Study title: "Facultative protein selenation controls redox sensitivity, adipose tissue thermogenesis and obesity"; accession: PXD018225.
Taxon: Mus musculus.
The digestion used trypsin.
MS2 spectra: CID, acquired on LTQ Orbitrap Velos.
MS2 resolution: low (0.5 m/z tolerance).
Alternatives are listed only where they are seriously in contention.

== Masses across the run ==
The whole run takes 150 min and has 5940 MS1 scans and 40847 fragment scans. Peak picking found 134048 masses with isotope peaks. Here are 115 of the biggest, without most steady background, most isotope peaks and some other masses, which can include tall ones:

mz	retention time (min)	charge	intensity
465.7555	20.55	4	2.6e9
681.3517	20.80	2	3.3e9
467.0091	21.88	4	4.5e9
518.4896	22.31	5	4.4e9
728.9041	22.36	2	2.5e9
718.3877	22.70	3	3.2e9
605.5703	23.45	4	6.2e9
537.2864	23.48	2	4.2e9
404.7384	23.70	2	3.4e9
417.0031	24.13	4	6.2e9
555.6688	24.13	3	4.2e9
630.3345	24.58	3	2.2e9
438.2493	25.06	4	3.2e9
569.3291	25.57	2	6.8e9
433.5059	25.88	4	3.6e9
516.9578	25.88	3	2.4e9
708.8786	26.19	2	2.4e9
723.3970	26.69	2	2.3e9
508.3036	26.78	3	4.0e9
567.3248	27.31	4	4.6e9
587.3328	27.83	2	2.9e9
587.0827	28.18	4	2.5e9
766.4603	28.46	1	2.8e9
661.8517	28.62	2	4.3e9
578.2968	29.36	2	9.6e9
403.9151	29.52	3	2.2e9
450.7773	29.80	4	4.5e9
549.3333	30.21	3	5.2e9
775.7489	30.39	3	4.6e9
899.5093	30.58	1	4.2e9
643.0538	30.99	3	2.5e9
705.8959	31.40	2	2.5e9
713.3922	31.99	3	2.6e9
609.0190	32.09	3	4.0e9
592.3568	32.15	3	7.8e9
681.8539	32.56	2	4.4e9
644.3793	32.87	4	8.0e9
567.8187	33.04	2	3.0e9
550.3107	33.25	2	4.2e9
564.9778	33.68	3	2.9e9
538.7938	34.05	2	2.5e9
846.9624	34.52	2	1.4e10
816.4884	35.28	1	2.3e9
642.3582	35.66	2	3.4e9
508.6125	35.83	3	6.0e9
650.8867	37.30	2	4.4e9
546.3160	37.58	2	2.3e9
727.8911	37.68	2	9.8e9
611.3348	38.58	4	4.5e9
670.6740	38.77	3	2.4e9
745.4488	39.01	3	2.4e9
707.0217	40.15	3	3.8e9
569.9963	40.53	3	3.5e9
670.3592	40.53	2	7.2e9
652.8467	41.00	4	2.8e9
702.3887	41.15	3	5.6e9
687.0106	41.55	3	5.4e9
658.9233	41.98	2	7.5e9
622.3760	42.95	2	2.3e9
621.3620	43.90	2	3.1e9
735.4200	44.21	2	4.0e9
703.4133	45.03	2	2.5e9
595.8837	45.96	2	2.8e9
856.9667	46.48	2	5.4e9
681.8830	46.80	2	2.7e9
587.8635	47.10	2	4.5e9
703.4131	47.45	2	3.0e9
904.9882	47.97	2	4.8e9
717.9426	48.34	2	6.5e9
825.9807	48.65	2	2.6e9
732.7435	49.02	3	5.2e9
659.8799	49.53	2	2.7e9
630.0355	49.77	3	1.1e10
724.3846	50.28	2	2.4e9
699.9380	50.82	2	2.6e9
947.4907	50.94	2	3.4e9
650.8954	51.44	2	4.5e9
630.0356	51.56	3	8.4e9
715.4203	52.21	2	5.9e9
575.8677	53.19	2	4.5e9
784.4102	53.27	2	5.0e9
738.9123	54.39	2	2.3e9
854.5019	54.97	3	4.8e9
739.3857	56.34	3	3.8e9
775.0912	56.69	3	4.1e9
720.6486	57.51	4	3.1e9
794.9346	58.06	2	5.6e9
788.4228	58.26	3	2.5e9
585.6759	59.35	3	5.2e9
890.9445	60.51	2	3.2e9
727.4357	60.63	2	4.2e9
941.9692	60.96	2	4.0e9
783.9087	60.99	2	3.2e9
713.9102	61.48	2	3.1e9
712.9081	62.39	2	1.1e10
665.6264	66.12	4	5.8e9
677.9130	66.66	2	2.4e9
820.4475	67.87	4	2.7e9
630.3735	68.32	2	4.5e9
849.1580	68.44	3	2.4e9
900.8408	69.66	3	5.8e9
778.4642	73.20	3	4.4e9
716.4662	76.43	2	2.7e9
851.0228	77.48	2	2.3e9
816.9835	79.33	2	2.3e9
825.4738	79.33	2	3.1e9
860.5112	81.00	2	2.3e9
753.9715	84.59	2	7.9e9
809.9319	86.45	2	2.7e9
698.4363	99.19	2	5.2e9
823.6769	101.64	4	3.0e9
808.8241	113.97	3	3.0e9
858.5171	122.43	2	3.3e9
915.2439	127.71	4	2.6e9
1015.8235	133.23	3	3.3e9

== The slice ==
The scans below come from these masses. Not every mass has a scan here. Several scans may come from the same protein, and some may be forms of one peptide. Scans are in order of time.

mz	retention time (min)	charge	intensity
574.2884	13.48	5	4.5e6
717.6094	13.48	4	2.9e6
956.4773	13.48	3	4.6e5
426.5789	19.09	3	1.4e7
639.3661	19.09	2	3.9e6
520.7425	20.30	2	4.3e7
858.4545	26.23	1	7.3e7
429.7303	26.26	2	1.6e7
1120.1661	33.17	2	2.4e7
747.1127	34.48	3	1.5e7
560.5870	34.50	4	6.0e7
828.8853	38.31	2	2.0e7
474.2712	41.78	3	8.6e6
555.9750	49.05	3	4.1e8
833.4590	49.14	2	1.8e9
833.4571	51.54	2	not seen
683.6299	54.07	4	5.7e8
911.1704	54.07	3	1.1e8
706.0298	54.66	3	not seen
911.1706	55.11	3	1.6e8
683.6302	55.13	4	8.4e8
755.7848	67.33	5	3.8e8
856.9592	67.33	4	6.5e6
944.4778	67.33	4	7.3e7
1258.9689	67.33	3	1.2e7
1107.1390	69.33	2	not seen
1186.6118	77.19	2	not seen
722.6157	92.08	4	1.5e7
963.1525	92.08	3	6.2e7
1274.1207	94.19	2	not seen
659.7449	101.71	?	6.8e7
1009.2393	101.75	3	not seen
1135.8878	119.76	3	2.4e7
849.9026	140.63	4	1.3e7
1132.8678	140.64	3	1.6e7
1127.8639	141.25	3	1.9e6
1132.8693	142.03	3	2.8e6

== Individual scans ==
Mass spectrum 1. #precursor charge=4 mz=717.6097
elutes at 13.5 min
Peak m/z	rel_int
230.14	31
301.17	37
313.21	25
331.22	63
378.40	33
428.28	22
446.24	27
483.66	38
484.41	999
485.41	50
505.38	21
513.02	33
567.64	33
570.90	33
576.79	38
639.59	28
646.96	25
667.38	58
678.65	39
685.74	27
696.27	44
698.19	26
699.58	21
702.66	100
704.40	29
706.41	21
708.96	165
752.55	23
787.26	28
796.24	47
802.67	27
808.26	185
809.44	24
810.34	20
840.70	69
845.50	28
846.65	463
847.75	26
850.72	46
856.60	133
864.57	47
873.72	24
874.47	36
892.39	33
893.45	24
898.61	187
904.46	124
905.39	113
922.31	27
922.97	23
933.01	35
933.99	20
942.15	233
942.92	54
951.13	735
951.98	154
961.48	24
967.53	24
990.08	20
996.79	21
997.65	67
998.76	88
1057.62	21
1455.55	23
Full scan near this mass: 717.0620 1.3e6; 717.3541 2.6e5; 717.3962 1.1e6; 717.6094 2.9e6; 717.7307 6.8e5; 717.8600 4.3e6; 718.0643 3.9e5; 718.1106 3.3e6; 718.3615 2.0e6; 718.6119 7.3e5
Annotation:
331.22: y2 +RR
446.24: y3 +D
505.38: y9(2+)
845.50: y17(2+)
922.31: y19(2+) +PG
951.13: y20(2+) +G
856.60: y24(3+)
301.17: b1 +(tmt)-A
378.40: b3(2+) +PK(tmt)
967.53: b5 +PD
484.41: b5(2+)
646.96: b10(2+)
752.55: b13(2+) +PGG
796.24: b14(2+) +S
864.57: b15(2+) +H
846.65: b23(3+)
898.61: b24(3+) +R
313.21: y2-18
428.28: y3-18
942.15: y20-18(2+)
702.66: y13-18(2+) or y13-17(2+)
Candidates, best first:
#1 (tmt)-APK(tmt)PDGPGGGPGGSHMGGNYGDDRR | secure

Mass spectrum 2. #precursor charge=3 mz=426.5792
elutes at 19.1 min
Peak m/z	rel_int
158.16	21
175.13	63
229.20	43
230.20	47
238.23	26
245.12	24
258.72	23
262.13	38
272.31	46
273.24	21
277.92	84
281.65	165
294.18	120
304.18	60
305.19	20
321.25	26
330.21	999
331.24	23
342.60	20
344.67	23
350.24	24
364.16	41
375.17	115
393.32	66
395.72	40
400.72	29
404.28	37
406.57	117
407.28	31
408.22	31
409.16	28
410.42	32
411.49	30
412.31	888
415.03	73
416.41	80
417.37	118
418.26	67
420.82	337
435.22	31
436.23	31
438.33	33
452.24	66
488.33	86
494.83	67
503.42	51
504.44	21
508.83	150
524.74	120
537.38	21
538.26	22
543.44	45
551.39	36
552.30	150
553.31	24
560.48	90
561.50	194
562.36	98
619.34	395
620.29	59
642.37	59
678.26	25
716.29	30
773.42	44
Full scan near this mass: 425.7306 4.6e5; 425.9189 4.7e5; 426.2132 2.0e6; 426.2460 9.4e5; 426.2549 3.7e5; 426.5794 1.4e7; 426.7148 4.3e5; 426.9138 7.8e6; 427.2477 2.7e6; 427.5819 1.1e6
Annotation:
175.13: y1 +R
262.13: y2 +S
375.17: y3 +L
488.33: y4 +L
619.34: y5 +M
330.21: b4(2+)
508.83: b7(2+) +MLL
552.30: b8(2+) +S
420.82: precursor-18(3+)
620.29: y5+i
Candidates, best first:
#1 (tmt)-ARSDMLLSR | secure

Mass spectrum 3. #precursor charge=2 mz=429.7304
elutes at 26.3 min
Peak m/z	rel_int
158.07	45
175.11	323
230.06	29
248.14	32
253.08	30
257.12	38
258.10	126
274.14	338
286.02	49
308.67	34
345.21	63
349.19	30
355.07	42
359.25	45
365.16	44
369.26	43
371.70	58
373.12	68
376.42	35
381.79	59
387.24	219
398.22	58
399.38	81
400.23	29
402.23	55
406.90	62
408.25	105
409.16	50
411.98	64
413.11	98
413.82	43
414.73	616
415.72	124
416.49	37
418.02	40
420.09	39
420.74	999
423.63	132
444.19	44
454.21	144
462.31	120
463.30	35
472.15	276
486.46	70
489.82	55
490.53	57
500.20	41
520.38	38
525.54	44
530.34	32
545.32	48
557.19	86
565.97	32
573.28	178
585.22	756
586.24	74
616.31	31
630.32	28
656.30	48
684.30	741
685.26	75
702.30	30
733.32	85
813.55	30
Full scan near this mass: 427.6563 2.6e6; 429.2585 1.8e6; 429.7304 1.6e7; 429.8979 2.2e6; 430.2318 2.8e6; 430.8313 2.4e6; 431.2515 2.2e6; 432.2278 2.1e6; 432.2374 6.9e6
Annotation:
175.11: y1 +R
274.14: y2 +V
387.24: y3 +L
573.28: y5 +SV
630.32: y6 +G
286.02: b2 +C(nem)G
373.12: b3 +S
472.15: b4 +V
585.22: b5 +L
684.30: b6 +V
158.07: y1-17
257.12: y2-17
369.26: y3-18
355.07: b3-18
454.21: b4-18
258.10: a2
444.19: a4
656.30: a6
420.74: precursor-18(2+)
586.24: b5+i
685.26: b6+i
Candidates, best first:
#1 C(nem)GSVLVR | secure

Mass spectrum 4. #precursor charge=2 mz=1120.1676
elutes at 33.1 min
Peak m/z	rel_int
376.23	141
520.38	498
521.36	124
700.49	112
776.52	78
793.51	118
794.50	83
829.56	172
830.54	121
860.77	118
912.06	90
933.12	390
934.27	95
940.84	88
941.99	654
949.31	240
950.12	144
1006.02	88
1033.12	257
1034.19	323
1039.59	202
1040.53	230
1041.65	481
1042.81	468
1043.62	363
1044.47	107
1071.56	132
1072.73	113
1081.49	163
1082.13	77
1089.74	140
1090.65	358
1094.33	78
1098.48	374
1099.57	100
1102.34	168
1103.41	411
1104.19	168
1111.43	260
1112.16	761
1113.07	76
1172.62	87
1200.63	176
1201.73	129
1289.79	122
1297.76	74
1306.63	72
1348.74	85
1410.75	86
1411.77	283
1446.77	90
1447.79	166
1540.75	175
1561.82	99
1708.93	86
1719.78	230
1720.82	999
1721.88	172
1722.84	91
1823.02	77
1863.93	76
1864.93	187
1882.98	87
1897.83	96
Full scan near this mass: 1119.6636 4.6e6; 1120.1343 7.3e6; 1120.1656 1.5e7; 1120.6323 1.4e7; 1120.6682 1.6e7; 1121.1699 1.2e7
Annotation:
376.23: y1 +K(tmt)
793.51: y4 +NFR
1039.59: y6 +FV
520.38: y6(2+)
1410.75: y9 +NQE
949.31: y11(2+) +K(tmt)E
700.49: b2 +(tmt)-LK(tmt)
829.56: b3 +E
1071.56: b5 +NQ
1200.63: b6 +E
1446.77: b8 +FV
1863.93: b11 +NFR
776.52: y4-17
1111.43: precursor-18(2+)
1072.73: b5+i
1201.73: b6+i
Candidates, best first:
#1 (tmt)-LK(tmt)ENQEFVNFRK(tmt) | probable

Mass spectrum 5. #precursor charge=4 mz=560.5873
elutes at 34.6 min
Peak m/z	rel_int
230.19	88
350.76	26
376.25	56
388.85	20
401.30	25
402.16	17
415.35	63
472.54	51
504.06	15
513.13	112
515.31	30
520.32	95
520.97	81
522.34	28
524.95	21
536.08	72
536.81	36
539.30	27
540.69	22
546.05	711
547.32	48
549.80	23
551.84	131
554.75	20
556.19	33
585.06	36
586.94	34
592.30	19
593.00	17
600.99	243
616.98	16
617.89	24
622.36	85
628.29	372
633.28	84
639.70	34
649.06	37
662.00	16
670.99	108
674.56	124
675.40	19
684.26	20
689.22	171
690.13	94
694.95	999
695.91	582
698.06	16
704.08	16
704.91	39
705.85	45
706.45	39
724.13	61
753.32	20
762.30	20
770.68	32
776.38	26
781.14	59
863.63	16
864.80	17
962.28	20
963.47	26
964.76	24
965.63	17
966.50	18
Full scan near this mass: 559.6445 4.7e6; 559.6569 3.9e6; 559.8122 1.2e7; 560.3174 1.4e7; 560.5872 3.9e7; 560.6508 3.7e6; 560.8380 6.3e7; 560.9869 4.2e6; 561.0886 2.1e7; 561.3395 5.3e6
Annotation:
376.25: y1 +K(tmt)
520.32: y6(2+)
585.06: y7(2+) +E
649.06: y8(2+) +Q
705.85: y9(2+) +N
770.68: y10(2+) +E
633.28: y11(3+) +K(tmt)
415.35: b3(2+) +(tmt)-LK(tmt)E
600.99: b6(2+) +NQE
674.56: b7(2+) +F
724.13: b8(2+) +V
781.14: b9(2+) +N
622.36: b11(3+) +FR
515.31: y2-17
Candidates, best first:
#1 (tmt)-LK(tmt)ENQEFVNFRK(tmt) | secure

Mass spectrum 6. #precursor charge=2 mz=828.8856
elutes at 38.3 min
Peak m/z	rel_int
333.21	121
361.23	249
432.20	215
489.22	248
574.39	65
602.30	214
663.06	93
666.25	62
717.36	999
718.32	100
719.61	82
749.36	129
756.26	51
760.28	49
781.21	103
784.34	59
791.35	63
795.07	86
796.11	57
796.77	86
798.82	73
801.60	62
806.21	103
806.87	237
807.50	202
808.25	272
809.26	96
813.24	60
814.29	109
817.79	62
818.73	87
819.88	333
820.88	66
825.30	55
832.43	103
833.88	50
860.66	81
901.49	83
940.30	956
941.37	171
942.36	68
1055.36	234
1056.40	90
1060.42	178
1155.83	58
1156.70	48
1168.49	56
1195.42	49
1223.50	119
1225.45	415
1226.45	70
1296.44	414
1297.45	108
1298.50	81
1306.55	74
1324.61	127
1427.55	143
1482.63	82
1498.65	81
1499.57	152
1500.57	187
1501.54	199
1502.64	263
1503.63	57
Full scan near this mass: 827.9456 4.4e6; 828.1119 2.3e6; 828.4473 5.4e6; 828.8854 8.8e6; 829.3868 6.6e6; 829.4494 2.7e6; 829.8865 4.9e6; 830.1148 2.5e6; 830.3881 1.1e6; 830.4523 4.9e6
Annotation:
825.30: y6
940.30: y7 +D
1055.36: y8 +D
1168.49: y9 +I
1225.45: y10 +G
1296.44: y11 +A
361.23: b1 +(tmt)-M
432.20: b2 +A
489.22: b3 +G
602.30: b4 +I
717.36: b5 +D
832.43: b6 +D
1060.42: b7 +C(nem)
1223.50: b8 +Y
1324.61: b9 +T
1482.63: b11 +SA
808.25: y6-17
814.29: b6-18
1306.55: b9-18
574.39: a4
1195.42: a8
333.21: a1 or y3
819.88: precursor-18(2+)
718.32: b5+i
809.26: y6-17+i
941.37: y7+i
1056.40: y8+i
1226.45: y10+i
1297.45: y11+i
Candidates, best first:
#1 (tmt)-MAGIDDC(nem)YTSAR | secure

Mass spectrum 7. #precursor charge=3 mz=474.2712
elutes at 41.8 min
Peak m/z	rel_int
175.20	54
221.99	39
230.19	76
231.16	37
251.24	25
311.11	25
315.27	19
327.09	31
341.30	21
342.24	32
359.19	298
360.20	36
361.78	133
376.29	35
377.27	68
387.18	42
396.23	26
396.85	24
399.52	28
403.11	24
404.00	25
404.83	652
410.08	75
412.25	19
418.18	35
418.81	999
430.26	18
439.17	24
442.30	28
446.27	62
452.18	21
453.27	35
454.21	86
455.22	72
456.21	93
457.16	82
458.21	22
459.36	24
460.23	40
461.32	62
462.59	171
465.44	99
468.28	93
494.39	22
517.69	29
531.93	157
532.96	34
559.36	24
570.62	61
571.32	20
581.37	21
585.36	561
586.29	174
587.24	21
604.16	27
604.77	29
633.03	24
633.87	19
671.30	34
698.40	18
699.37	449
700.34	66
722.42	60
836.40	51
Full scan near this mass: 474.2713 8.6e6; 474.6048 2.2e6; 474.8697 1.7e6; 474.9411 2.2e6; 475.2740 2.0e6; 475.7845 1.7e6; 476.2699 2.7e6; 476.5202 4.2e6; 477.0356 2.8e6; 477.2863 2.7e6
Annotation:
175.20: y1 +R
359.19: y3 +PS
585.36: y5 +LL
722.42: y6 +H
361.78: y6(2+)
699.37: b3 +(tmt)-C(nem)QL
836.40: b4 +H
531.93: b6(2+) +LL
454.21: y4-18
430.26: a1
468.28: precursor-18(3+)
360.20: y3+i
700.34: b3+i
Candidates, best first:
#1 (tmt)-C(nem)QLHLLPSR | secure

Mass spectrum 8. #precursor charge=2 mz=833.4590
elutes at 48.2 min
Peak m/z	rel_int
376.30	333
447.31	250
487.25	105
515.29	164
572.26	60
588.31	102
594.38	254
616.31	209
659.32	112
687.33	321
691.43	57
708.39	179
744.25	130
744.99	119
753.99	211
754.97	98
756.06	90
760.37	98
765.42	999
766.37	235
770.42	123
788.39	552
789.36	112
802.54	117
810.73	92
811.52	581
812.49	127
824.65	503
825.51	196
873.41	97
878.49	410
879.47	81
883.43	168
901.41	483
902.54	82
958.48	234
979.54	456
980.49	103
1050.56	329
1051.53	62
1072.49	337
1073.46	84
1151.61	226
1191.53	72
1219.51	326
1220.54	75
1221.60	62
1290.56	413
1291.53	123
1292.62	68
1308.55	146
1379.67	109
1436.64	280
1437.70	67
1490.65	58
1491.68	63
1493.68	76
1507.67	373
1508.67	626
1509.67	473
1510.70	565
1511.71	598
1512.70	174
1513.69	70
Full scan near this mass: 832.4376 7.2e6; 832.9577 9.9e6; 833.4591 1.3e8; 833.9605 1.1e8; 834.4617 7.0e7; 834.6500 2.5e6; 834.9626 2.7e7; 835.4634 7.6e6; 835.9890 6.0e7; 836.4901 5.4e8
Annotation:
376.30: y1 +K(tmt)
447.31: y2 +A
594.38: y3 +F
708.39: y4 +N
765.42: y5 +G
878.49: y6 +L
979.54: y7 +T
1050.56: y8 +A
1151.61: y9 +T
1379.67: y10 +C(nem)
515.29: b2 +(tmt)-GC(nem)
616.31: b3 +T
687.33: b4 +A
788.39: b5 +T
901.41: b6 +L
958.48: b7 +G
1072.49: b8 +N
1219.51: b9 +F
1290.56: b10 +A
691.43: y4-17
770.42: b5-18
883.43: b6-18
487.25: a2
588.31: a3
659.32: a4
760.37: a5
873.41: a6
1191.53: a9
824.65: precursor-18(2+)
766.37: y5+i
789.36: b5+i
879.47: y6+i
902.54: b6+i
980.49: y7+i
1051.53: y8+i
1073.46: b8+i
1220.54: b9+i
1291.53: b10+i
Candidates, best first:
#1 (tmt)-GC(nem)TATLGNFAK(tmt) | secure

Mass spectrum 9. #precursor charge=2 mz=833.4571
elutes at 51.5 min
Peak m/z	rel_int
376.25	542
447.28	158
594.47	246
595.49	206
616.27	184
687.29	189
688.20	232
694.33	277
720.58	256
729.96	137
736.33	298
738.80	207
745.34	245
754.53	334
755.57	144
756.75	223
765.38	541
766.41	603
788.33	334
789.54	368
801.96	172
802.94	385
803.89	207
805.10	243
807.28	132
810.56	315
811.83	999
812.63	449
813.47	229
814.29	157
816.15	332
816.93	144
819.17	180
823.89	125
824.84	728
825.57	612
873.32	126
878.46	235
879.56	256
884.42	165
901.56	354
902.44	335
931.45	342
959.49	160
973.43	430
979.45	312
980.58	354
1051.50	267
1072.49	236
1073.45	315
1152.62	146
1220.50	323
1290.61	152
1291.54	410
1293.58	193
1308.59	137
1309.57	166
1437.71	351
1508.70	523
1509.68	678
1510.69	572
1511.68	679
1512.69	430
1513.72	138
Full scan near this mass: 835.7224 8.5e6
Same precursor as scan 8, but 3 min later. The peaks in common include scan 8's b8, b10, y1, y2, y3, y5, y6 and y7.
Annotation:
376.25: y1 +K(tmt)
447.28: y2 +A
594.47: y3 +F
765.38: y5 +GN
878.46: y6 +L
979.45: y7 +T
616.27: b3 +(tmt)-GC(nem)T
687.29: b4 +A
788.33: b5 +T
901.56: b6 +L
1072.49: b8 +GN
1290.61: b10 +FA
824.84: precursor-18(2+)
Candidates, best first:
#1 (tmt)-GC(nem)TATLGNFAK(tmt) | secure

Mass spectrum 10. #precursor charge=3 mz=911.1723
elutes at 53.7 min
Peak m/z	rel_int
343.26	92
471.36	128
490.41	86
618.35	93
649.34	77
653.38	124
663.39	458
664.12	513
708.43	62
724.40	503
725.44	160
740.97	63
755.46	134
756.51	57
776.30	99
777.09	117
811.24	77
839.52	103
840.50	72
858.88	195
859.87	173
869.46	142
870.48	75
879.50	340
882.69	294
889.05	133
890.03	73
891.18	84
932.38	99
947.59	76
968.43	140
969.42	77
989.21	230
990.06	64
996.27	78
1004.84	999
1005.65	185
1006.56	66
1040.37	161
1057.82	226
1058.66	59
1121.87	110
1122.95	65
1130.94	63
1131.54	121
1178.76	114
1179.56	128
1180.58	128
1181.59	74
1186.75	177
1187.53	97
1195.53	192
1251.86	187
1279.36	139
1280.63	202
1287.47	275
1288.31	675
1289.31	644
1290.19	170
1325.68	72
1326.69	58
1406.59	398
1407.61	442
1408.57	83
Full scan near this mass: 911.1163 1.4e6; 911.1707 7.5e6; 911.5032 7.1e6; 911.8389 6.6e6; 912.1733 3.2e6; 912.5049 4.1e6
Annotation:
490.41: y2 +NK(tmt)
653.38: y3 +Y
724.40: y4 +A
839.52: y5 +D
1406.59: y9
882.69: y10(2+) +K(tmt)
932.38: y11(2+) +V
989.21: y12(2+) +N
1057.82: y13(2+) +H
1131.54: y14(2+) +F
1195.53: y15(2+) +Q
343.26: b1 +(tmt)-L
471.36: b2 +Q
618.35: b3 +F
755.46: b4 +H
869.46: b5 +N
968.43: b6 +V
1325.68: b7 +K(tmt)
663.39: b7(2+)
776.30: b9(2+) +PE
1004.84: b12(2+) +C(nem)LD
1040.37: b13(2+) +A
1121.87: b14(2+) +Y
1178.76: b15(2+) +N
725.44: y4+i
756.51: b4+i
840.50: y5+i
870.48: b5+i
969.42: b6+i
1326.69: b7+i
Candidates, best first:
#1 (tmt)-LQFHNVK(tmt)PEC(nem)LDAYNK(tmt) | secure

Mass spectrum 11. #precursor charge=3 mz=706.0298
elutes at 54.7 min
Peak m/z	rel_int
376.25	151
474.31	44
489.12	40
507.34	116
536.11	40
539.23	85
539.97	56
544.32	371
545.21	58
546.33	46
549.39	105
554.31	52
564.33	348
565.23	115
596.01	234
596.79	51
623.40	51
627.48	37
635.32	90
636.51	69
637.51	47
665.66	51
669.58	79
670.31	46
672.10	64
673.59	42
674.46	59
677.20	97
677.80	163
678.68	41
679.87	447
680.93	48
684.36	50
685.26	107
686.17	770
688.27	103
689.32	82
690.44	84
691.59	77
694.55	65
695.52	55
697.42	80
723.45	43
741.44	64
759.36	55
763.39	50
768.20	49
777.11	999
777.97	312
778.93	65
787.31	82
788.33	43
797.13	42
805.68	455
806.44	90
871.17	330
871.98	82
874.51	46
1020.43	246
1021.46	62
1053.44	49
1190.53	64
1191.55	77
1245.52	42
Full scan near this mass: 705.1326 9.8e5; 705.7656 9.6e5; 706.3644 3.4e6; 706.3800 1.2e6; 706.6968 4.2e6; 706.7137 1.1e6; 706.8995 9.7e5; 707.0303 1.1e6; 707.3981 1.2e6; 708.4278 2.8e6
Annotation:
376.25: y1 +K(tmt)
507.34: y2 +M
564.33: y3 +G
635.32: y4 +A
763.39: y5 +Q
686.17: y10(2+)
539.23: b7(2+)
1190.53: b8 +I
596.01: b8(2+)
777.11: b11(2+) +YQA
805.68: b12(2+) +G
871.17: b13(2+) +M
565.23: y3+i
Candidates, best first:
#1 (tmt)-QMQEAEMIYQAGMK(tmt) | secure

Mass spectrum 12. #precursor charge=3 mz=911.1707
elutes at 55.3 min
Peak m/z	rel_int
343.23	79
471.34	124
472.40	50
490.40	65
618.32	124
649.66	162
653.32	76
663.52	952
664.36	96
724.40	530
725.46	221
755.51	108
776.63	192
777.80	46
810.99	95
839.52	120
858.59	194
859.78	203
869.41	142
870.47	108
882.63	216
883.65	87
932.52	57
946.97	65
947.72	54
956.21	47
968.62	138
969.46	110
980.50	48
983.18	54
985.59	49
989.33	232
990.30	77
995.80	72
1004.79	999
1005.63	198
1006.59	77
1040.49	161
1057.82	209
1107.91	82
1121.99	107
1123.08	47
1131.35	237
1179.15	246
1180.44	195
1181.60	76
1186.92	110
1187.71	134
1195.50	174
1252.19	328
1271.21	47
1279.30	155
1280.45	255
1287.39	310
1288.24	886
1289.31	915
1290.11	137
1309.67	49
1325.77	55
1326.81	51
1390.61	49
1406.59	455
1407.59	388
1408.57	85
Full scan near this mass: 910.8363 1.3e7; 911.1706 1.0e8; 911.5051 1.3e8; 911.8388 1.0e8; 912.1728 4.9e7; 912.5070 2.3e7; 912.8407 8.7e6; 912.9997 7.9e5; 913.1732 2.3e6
The same precursor as scan 10, but 2 min later. Shared peaks include that scan's y4, y5, y9, y10(2+), y12(2+), y13(2+), y14(2+) and y15(2+).
Annotation:
490.40: y2 +NK(tmt)
653.32: y3 +Y
724.40: y4 +A
839.52: y5 +D
1180.44: y7 +C(nem)L
1309.67: y8 +E
1406.59: y9 +P
882.63: y10(2+) +K(tmt)
989.33: y12(2+) +NV
1057.82: y13(2+) +H
1131.35: y14(2+) +F
1195.50: y15(2+) +Q
343.23: b1 +(tmt)-L
471.34: b2 +Q
618.32: b3 +F
755.51: b4 +H
869.41: b5 +N
968.62: b6 +V
1325.77: b7 +K(tmt)
663.52: b7(2+)
776.63: b9(2+) +PE
946.97: b11(2+) +C(nem)L
1004.79: b12(2+) +D
1040.49: b13(2+) +A
1121.99: b14(2+) or y14-18(2+)
472.40: b2+i
725.46: y4+i
1181.60: y7+i
1326.81: b7+i
1407.59: y9+i
Candidates, best first:
#1 (tmt)-LQFHNVK(tmt)PEC(nem)LDAYNK(tmt) | secure

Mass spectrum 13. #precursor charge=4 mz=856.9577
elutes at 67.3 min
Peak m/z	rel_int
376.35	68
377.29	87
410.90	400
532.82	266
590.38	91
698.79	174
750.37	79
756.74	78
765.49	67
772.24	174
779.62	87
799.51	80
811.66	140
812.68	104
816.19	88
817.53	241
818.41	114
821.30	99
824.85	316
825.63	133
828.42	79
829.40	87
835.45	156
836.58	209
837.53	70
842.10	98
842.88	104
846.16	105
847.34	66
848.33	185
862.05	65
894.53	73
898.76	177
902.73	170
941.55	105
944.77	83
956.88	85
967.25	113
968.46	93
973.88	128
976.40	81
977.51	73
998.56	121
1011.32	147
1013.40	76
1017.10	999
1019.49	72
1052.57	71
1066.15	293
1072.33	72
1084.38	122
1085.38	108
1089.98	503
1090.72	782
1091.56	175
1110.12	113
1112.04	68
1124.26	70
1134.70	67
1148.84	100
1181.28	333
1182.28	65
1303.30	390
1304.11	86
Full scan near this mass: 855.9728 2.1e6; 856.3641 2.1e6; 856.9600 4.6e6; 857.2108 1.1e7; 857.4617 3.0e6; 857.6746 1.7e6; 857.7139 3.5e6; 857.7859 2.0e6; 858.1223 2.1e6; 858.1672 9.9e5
Annotation:
376.35: y1 +K(tmt)
410.90: y3(2+) +SK(tmt)
532.82: y5(2+) +ED
590.38: y6(2+) +D
811.66: y10(2+)
1112.04: y13(2+) +EK(tmt)D
779.62: y14(3+) +L
898.76: y17(3+) +DEI
1017.10: y20(3+) +PEE
377.29: b1 +(tmt)-F
976.40: b6
902.73: b11(2+)
967.25: b12(2+) +E
1181.28: b16(2+)
1303.30: b18(2+) +ED
829.40: b5-18
Candidates, best first:
#1 (tmt)-FPEEDEILEK(tmt)DEALEDEDSK(tmt)K(tmt) | probable

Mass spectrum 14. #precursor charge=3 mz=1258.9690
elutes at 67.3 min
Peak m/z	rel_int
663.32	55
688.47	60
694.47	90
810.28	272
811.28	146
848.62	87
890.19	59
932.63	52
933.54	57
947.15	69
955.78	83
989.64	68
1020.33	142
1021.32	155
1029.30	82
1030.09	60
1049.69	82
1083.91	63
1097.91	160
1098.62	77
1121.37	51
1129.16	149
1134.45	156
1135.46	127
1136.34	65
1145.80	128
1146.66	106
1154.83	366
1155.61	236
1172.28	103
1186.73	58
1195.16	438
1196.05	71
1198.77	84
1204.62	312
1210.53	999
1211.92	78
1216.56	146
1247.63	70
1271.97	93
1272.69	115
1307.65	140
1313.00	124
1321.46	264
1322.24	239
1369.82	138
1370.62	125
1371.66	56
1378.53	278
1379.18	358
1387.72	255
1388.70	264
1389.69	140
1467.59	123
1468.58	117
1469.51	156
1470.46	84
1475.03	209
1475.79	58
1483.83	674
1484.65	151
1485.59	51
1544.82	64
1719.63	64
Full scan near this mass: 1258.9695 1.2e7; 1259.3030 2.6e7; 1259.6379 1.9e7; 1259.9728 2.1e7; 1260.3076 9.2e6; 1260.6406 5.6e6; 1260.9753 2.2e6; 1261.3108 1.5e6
Annotation:
810.28: y7
1020.33: y9 +PL
1134.45: y10 +N
1467.59: y13 +PHV
933.54: y16(2+) +FHN
688.47: b2 +(tmt)-TK(tmt)
932.63: b4 +PF
1272.69: b7 +PWG
1387.72: b8 +D
694.47: b8(2+)
955.78: b13(2+)
1029.30: b14(2+) +F
1097.91: b15(2+) +H
1154.83: b16(2+) +N
1321.46: b19(2+) +PHV
1378.53: b20(2+) +N
1216.56: y11-17
1145.80: b16-18(2+)
811.28: y7+i
1135.46: y10+i
1388.70: b8+i
1468.58: y13+i
Candidates, best first:
#1 (tmt)-TK(tmt)PFPWGDGNHTLFHNPHVNPLPTGYEDE | secure

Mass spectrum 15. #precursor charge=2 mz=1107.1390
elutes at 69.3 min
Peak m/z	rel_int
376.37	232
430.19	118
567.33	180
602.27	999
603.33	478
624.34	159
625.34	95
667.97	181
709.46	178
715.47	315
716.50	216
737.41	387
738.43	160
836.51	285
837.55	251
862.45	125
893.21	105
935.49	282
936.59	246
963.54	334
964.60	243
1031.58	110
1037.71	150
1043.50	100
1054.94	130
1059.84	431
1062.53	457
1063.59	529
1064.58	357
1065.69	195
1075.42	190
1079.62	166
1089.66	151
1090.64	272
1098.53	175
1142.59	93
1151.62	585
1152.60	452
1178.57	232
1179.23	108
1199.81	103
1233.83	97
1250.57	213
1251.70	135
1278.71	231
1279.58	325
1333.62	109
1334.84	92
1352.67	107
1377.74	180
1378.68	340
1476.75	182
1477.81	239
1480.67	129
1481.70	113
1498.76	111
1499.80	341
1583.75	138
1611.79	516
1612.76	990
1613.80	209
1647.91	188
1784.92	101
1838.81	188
Annotation:
376.37: y1 +K(tmt)
602.27: y3 +PE
715.47: y4 +L
862.45: y5 +F
963.54: y6 +T
1062.53: y7 +V
1278.71: y9 +TD
1377.74: y10 +V
1476.75: y11 +V
430.19: b2 +(tmt)-EA
567.33: b3 +H
624.34: b4 +G
737.41: b5 +I
836.51: b6 +V
935.49: b7 +V
1151.62: b9 +TD
1250.57: b10 +V
1498.76: b12 +TF
1611.79: b13 +L
1333.62: b11-18
709.46: a5
603.33: y3+i
738.43: b5+i
964.60: y6+i
1152.60: b9+i
1251.70: b10+i
Candidates, best first:
#1 (tmt)-EAHGIVVTDVTFLPEK(tmt) | secure

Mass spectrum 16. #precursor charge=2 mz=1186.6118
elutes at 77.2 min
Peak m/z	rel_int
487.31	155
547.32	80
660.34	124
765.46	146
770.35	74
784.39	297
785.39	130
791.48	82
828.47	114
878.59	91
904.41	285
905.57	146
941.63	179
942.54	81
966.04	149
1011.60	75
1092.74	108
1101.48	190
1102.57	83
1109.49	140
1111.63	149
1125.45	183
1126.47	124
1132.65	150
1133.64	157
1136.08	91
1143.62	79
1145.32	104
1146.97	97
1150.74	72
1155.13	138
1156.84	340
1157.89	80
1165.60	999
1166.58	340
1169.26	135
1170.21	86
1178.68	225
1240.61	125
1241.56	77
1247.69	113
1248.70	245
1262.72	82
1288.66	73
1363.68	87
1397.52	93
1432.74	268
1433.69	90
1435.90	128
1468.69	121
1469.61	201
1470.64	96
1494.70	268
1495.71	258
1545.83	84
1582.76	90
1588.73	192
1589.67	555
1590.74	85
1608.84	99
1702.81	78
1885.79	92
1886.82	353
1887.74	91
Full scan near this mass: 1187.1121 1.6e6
Annotation:
547.32: y3 +GNK(tmt)
660.34: y4 +L
791.48: y5 +M
904.41: y6 +I
1132.65: y8 +LD
1247.69: y9 +D
1588.73: y12 +PED
1885.79: y15 +PAE
487.31: b2 +(tmt)-QE
784.39: b5 +PAE
1125.45: b8 +PED
1240.61: b9 +D
1468.69: b11 +LD
785.39: b5+i
905.57: y6+i
1126.47: b8+i
1241.56: b9+i
Candidates, best first:
#1 (tmt)-QEPAEPEDDLDIMLGNK(tmt) | probable

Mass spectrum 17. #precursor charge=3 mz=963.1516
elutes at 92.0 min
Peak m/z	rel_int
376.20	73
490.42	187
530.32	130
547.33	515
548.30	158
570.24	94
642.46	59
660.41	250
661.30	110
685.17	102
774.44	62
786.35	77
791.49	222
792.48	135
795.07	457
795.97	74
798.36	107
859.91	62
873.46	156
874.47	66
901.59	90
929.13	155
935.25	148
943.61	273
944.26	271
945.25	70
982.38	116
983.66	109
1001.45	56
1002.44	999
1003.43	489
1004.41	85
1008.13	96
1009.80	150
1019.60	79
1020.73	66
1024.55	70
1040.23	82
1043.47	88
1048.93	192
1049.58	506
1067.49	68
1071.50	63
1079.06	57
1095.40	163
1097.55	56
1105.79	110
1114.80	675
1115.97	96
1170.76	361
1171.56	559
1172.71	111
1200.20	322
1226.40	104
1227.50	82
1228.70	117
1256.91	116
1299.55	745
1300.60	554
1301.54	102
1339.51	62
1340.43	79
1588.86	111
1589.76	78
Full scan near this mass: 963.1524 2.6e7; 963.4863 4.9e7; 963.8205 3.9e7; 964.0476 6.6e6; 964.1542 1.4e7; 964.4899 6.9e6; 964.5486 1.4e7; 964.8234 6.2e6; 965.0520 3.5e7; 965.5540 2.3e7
Relative to scan 16, the neutral mass is about 515.22 Da heavier. Shared peaks include that scan's y3, y4, y5 and y12. Moved by the same mass: scan 16's b2 to 1002.44 (b7 here), b5 to 1299.55 (b10 here).
Annotation:
376.20: y1 +K(tmt)
490.42: y2 +N
547.33: y3 +G
660.41: y4 +L
791.49: y5 +M
1019.60: y7 +DI
1588.86: y12
795.07: y12(2+)
859.91: y13(2+) +E
943.61: y15(2+) +PA
1008.13: y16(2+) +E
873.46: b6
1002.44: b7 +E
1299.55: b10 +PAE
1048.93: b17(2+)
1114.80: b18(2+) +M
1256.91: b21(2+) +LGN
530.32: y3-17
642.46: y4-18
774.44: y5-17
983.66: b16-18(2+)
1040.23: b17-18(2+)
1105.79: b18-18(2+)
935.25: b15(2+) or y15-17(2+)
1170.76: b19(2+) or b9
548.30: y3+i
661.30: y4+i
792.48: y5+i
874.47: b6+i
1003.43: b7+i
1300.60: b10+i
1589.76: y12+i
Candidates, best first:
#1 (tmt)-IESDAQEPAEPEDDLDIMLGNK(tmt) | probable

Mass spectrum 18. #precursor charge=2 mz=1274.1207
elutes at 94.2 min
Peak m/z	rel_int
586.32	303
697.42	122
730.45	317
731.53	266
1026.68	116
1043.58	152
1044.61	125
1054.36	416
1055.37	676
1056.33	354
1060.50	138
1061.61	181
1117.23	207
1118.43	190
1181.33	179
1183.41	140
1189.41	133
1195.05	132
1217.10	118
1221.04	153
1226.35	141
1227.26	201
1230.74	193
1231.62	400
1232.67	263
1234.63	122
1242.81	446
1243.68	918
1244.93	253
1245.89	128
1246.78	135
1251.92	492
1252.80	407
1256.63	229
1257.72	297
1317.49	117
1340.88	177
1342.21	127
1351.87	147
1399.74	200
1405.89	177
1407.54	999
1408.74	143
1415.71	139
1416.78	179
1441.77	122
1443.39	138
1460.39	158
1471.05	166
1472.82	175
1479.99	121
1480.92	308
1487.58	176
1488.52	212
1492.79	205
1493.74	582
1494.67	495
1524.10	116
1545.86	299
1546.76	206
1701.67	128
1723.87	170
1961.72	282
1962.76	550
Annotation: none
Candidates, best first: unassigned

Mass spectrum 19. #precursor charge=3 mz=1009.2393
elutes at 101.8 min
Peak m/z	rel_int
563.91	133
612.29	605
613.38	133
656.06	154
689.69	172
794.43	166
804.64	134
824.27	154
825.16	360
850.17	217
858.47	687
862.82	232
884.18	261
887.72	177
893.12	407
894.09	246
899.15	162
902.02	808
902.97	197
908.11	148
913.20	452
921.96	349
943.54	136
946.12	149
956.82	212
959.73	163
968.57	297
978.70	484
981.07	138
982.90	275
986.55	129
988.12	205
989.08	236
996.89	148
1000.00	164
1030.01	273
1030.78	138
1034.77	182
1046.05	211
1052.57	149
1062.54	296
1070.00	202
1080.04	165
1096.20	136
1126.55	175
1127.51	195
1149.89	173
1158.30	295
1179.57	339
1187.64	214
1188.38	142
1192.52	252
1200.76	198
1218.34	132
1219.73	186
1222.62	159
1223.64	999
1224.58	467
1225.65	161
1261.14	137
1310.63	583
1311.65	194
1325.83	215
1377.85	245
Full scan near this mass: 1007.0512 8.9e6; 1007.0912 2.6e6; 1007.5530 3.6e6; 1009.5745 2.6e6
Annotation:
1126.55: y7
1223.64: y8 +P
1310.63: y9 +S
656.06: y9(2+)
825.16: y12(2+) +PLQ
996.89: y15(2+) +DNN
1149.89: b8
1377.85: b10 +NN
794.43: b12(2+) +PL
858.47: b13(2+) +Q
902.02: b14(2+) +S
1325.83: b21(2+)
893.12: b14-18(2+)
1034.77: b7 or b17(2+)
1224.58: y8+i
1311.65: y9+i
Candidates, best first:
#1 (tmt)-HLQVITLDNNPLQSPPAQIC(nem)IK(tmt) | probable

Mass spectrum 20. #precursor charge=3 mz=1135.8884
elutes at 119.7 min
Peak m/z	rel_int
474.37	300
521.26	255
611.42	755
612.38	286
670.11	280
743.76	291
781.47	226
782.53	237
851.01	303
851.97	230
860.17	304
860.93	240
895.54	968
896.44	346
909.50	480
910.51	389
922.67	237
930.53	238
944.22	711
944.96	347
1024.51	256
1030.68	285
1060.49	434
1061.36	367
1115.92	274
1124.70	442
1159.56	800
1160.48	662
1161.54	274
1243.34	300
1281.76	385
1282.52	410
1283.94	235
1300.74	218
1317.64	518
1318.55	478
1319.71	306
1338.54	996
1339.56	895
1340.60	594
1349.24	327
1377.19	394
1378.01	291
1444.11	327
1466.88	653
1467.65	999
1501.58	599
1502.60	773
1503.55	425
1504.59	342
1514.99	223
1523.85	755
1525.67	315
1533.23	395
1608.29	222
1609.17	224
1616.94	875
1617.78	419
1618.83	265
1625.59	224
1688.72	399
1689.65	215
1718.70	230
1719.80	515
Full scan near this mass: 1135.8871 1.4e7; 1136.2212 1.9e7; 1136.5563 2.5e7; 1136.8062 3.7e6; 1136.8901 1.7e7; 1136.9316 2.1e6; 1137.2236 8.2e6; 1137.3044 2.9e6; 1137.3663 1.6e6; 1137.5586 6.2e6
Annotation:
474.37: y3 +LWR
611.42: y4 +H
781.47: y6 +AV
909.50: y7 +Q
1024.51: y8 +D
1281.76: y10 +EQ
1338.54: y11 +G
670.11: y11(2+)
1501.58: y12 +Y
521.26: b2 +(tmt)-QY
1060.49: b6
1159.56: b7 +V
1317.64: b9 +GT
1718.70: b12 +WNT
860.17: b12(2+)
1466.88: b22(2+)
851.01: b12-18(2+)
612.38: y4+i
1061.36: b6+i
1160.48: b7+i
1318.55: b9+i
1339.56: y11+i
Candidates, best first:
#1 (tmt)-QYPC(nem)TLVGTWNTWYGEQDQAVHLWR | secure

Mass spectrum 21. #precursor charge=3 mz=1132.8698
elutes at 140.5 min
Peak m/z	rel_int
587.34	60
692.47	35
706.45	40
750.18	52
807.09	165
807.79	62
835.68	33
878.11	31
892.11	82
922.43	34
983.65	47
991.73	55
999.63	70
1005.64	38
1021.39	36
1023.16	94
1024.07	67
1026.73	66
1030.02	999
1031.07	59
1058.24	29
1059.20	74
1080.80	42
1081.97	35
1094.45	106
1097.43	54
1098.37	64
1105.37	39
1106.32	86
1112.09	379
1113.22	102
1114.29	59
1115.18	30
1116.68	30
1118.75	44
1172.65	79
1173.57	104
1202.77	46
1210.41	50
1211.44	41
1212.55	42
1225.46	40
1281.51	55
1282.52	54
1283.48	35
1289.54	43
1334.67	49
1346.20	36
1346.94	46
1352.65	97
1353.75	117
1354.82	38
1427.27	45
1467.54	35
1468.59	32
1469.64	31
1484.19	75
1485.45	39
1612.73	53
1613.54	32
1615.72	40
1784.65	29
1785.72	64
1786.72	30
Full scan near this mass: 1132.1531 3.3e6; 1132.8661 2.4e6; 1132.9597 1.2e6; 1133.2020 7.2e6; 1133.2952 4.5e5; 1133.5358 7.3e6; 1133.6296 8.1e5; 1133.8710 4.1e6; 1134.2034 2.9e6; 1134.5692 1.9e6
Annotation:
692.47: y5
1281.51: y10
1352.65: y11 +A
1467.54: y12 +D
807.79: y13(2+) +M(ox)
1346.20: y22(2+)
706.45: b4
1612.73: b11
807.09: b11(2+)
892.11: b13(2+) +GI
1023.16: b15(2+) +M(ox)D
1094.45: b17(2+) +AA
1334.67: y11-18
1282.52: y10+i
1468.59: y12+i
1613.54: b11+i
Candidates, best first:
#1 (tmt)-FTLDC(nem)THPVEDGIM(ox)DAANFEQFLQER | probable

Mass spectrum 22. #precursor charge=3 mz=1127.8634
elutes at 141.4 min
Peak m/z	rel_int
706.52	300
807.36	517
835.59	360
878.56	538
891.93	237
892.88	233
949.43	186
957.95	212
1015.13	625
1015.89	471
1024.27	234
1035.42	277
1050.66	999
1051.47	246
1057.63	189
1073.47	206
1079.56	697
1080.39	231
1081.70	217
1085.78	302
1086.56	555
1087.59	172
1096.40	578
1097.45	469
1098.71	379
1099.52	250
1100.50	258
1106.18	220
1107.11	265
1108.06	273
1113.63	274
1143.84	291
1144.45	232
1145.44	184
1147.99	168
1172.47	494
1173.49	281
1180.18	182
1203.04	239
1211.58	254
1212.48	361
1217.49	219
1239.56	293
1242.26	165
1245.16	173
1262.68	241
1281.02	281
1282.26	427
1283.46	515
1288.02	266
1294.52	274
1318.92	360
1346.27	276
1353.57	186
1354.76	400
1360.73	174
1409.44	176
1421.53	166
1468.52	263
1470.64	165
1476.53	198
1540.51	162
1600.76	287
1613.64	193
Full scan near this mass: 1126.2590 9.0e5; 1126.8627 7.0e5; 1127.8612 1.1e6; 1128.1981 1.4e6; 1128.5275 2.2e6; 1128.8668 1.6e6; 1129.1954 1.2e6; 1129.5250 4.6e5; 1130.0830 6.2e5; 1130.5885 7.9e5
Annotation:
949.43: y7
1096.40: y8 +F
1211.58: y9 +N(deam)
1353.57: y11 +AA
1468.52: y12 +D
1035.42: b6
1172.47: b7 +H
835.59: b12(2+)
891.93: b13(2+) +I
1015.13: b15(2+) +MD
1050.66: b16(2+) +A
1085.78: b17(2+) +A
1143.84: b18(2+) +N(deam)
1217.49: b19(2+) +F
1097.45: y8+i
1173.49: b7+i
Candidates, best first:
#1 (tmt)-FTLDC(nem)THPVEDGIMDAAN(deam)FEQFLQER | uncertain
#2 (tmt)-FTLDC(nem)THPVEDGIMDAANFEQ(deam)FLQER | outside chance
#3 (tmt)-FTLDC(nem)THPVEDGIMDAANFEQFLQ(deam)ER | outside chance

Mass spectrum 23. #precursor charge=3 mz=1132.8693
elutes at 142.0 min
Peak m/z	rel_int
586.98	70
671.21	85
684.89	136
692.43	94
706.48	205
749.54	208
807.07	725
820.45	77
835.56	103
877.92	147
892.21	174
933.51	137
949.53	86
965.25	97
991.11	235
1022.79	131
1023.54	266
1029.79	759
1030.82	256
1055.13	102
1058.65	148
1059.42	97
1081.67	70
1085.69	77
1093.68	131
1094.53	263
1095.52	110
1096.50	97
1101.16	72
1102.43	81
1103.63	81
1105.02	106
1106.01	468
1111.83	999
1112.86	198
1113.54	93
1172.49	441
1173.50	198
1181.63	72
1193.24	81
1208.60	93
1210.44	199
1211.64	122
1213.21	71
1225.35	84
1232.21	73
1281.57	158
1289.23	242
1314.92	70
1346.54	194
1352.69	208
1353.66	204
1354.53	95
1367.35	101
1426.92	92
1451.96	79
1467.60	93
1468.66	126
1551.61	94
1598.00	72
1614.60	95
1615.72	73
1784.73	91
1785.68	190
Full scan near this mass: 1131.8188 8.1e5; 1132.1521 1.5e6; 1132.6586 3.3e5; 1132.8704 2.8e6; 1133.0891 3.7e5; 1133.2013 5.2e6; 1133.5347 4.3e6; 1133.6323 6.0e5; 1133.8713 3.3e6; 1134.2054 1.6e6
Same precursor as scan 21, but 2 min later. The peaks in common include scan 21's b4, b11(2+), b15(2+), y5, y10, y11, y12 and y22(2+).
Annotation:
692.43: y5
820.45: y6 +Q
949.53: y7 +E
1210.44: y9 +NF
1281.57: y10 +A
1352.69: y11 +A
1467.60: y12 +D
1614.60: y13 +M(ox)
1784.73: y15 +GI
1181.63: y20(2+)
1232.21: y21(2+) +T
1346.54: y22(2+) +C(nem)
706.48: b4
1172.49: b7 +C(nem)TH
586.98: b7(2+)
684.89: b9(2+) +PV
749.54: b10(2+) +E
807.07: b11(2+) +D
835.56: b12(2+) +G
965.25: b14(2+) +IM(ox)
1022.79: b15(2+) +D
1058.65: b16(2+) +A
1289.23: b20(2+)
1426.92: b22(2+) +QF
1173.50: b7+i
1353.66: y11+i
1615.72: y13+i
Candidates, best first:
#1 (tmt)-FTLDC(nem)THPVEDGIM(ox)DAANFEQFLQER | secure

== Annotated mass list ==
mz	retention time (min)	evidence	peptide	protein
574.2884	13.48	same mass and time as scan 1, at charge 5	(tmt)-APK(tmt)PDGPGGGPGGSHMGGNYGDDRR	Fus
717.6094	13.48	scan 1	(tmt)-APK(tmt)PDGPGGGPGGSHMGGNYGDDRR	Fus
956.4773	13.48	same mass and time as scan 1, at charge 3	(tmt)-APK(tmt)PDGPGGGPGGSHMGGNYGDDRR	Fus
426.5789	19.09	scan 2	(tmt)-ARSDMLLSR	Nipsnap2
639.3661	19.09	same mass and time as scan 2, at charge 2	(tmt)-ARSDMLLSR	Nipsnap2
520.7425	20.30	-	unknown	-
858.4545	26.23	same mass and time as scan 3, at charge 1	C(nem)GSVLVR	Rps2
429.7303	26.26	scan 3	C(nem)GSVLVR	Rps2
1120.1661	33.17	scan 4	(tmt)-LK(tmt)ENQEFVNFRK(tmt)	Nipsnap2
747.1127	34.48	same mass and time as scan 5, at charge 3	(tmt)-LK(tmt)ENQEFVNFRK(tmt)	Nipsnap2
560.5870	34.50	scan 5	(tmt)-LK(tmt)ENQEFVNFRK(tmt)	Nipsnap2
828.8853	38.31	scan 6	(tmt)-MAGIDDC(nem)YTSAR	Rps2
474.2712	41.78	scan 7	(tmt)-C(nem)QLHLLPSR	Preb
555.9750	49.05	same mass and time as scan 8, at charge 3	(tmt)-GC(nem)TATLGNFAK(tmt)	Rps2
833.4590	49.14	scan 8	(tmt)-GC(nem)TATLGNFAK(tmt)	Rps2
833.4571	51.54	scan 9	(tmt)-GC(nem)TATLGNFAK(tmt)	Rps2
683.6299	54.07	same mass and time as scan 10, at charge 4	(tmt)-LQFHNVK(tmt)PEC(nem)LDAYNK(tmt)	Nipsnap2
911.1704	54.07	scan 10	(tmt)-LQFHNVK(tmt)PEC(nem)LDAYNK(tmt)	Nipsnap2
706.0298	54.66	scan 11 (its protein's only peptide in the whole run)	(tmt)-QMQEAEMIYQAGMK(tmt)	Sel1l (rests on one peptide)
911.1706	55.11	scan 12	(tmt)-LQFHNVK(tmt)PEC(nem)LDAYNK(tmt)	Nipsnap2
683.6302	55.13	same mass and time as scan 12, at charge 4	(tmt)-LQFHNVK(tmt)PEC(nem)LDAYNK(tmt)	Nipsnap2
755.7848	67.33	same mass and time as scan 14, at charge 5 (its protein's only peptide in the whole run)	(tmt)-TK(tmt)PFPWGDGNHTLFHNPHVNPLPTGYEDE	Cox6a1 (rests on one peptide)
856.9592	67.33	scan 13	(tmt)-FPEEDEILEK(tmt)DEALEDEDSK(tmt)K(tmt)	Eif2s2
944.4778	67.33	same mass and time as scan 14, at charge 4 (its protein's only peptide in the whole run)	(tmt)-TK(tmt)PFPWGDGNHTLFHNPHVNPLPTGYEDE	Cox6a1 (rests on one peptide)
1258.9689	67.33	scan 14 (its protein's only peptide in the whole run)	(tmt)-TK(tmt)PFPWGDGNHTLFHNPHVNPLPTGYEDE	Cox6a1 (rests on one peptide)
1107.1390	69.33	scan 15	(tmt)-EAHGIVVTDVTFLPEK(tmt)	Preb
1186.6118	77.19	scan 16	(tmt)-QEPAEPEDDLDIMLGNK(tmt)	Eif2s2
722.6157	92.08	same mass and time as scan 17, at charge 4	(tmt)-IESDAQEPAEPEDDLDIMLGNK(tmt)	Eif2s2
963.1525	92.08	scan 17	(tmt)-IESDAQEPAEPEDDLDIMLGNK(tmt)	Eif2s2
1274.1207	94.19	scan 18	unknown	-
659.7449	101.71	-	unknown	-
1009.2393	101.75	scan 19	(tmt)-HLQVITLDNNPLQSPPAQIC(nem)IK(tmt)	Lrch3
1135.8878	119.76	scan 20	(tmt)-QYPC(nem)TLVGTWNTWYGEQDQAVHLWR	Nipsnap2
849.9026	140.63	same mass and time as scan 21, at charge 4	(tmt)-FTLDC(nem)THPVEDGIM(ox)DAANFEQFLQER	Rpl22
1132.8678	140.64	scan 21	(tmt)-FTLDC(nem)THPVEDGIM(ox)DAANFEQFLQER	Rpl22
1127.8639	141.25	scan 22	(tmt)-FTLDC(nem)THPVEDGIMDAAN(deam)FEQFLQER (site uncertain)	Rpl22
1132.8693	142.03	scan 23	(tmt)-FTLDC(nem)THPVEDGIM(ox)DAANFEQFLQER	Rpl22

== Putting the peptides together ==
- Scans 2, 4, 5, 10, 12 and 20: 4 peptides of Protein NipSnap homolog 2 (Nipsnap2, O55126). These scans cover residues 71-86, 100-124 and 139-159 of its 281 residues.
- Scans 3, 6, 8 and 9: 3 peptides of Small ribosomal subunit protein uS5 (Rps2, P25444). These scans cover residues 188-194 and 216-238 of its 293 residues.
- Scans 7 and 15: 2 peptides of Guanine nucleotide-exchange factor SEC12 (Preb, Q9WUQ2). These scans cover residues 340-355 and 378-386 of its 417 residues.
- Scans 13, 16 and 17: 3 peptides of Eukaryotic translation initiation factor 2 subunit 2 (Eif2s2, Q99L45). These scans cover residues 103-124 and 133-153 of its 331 residues.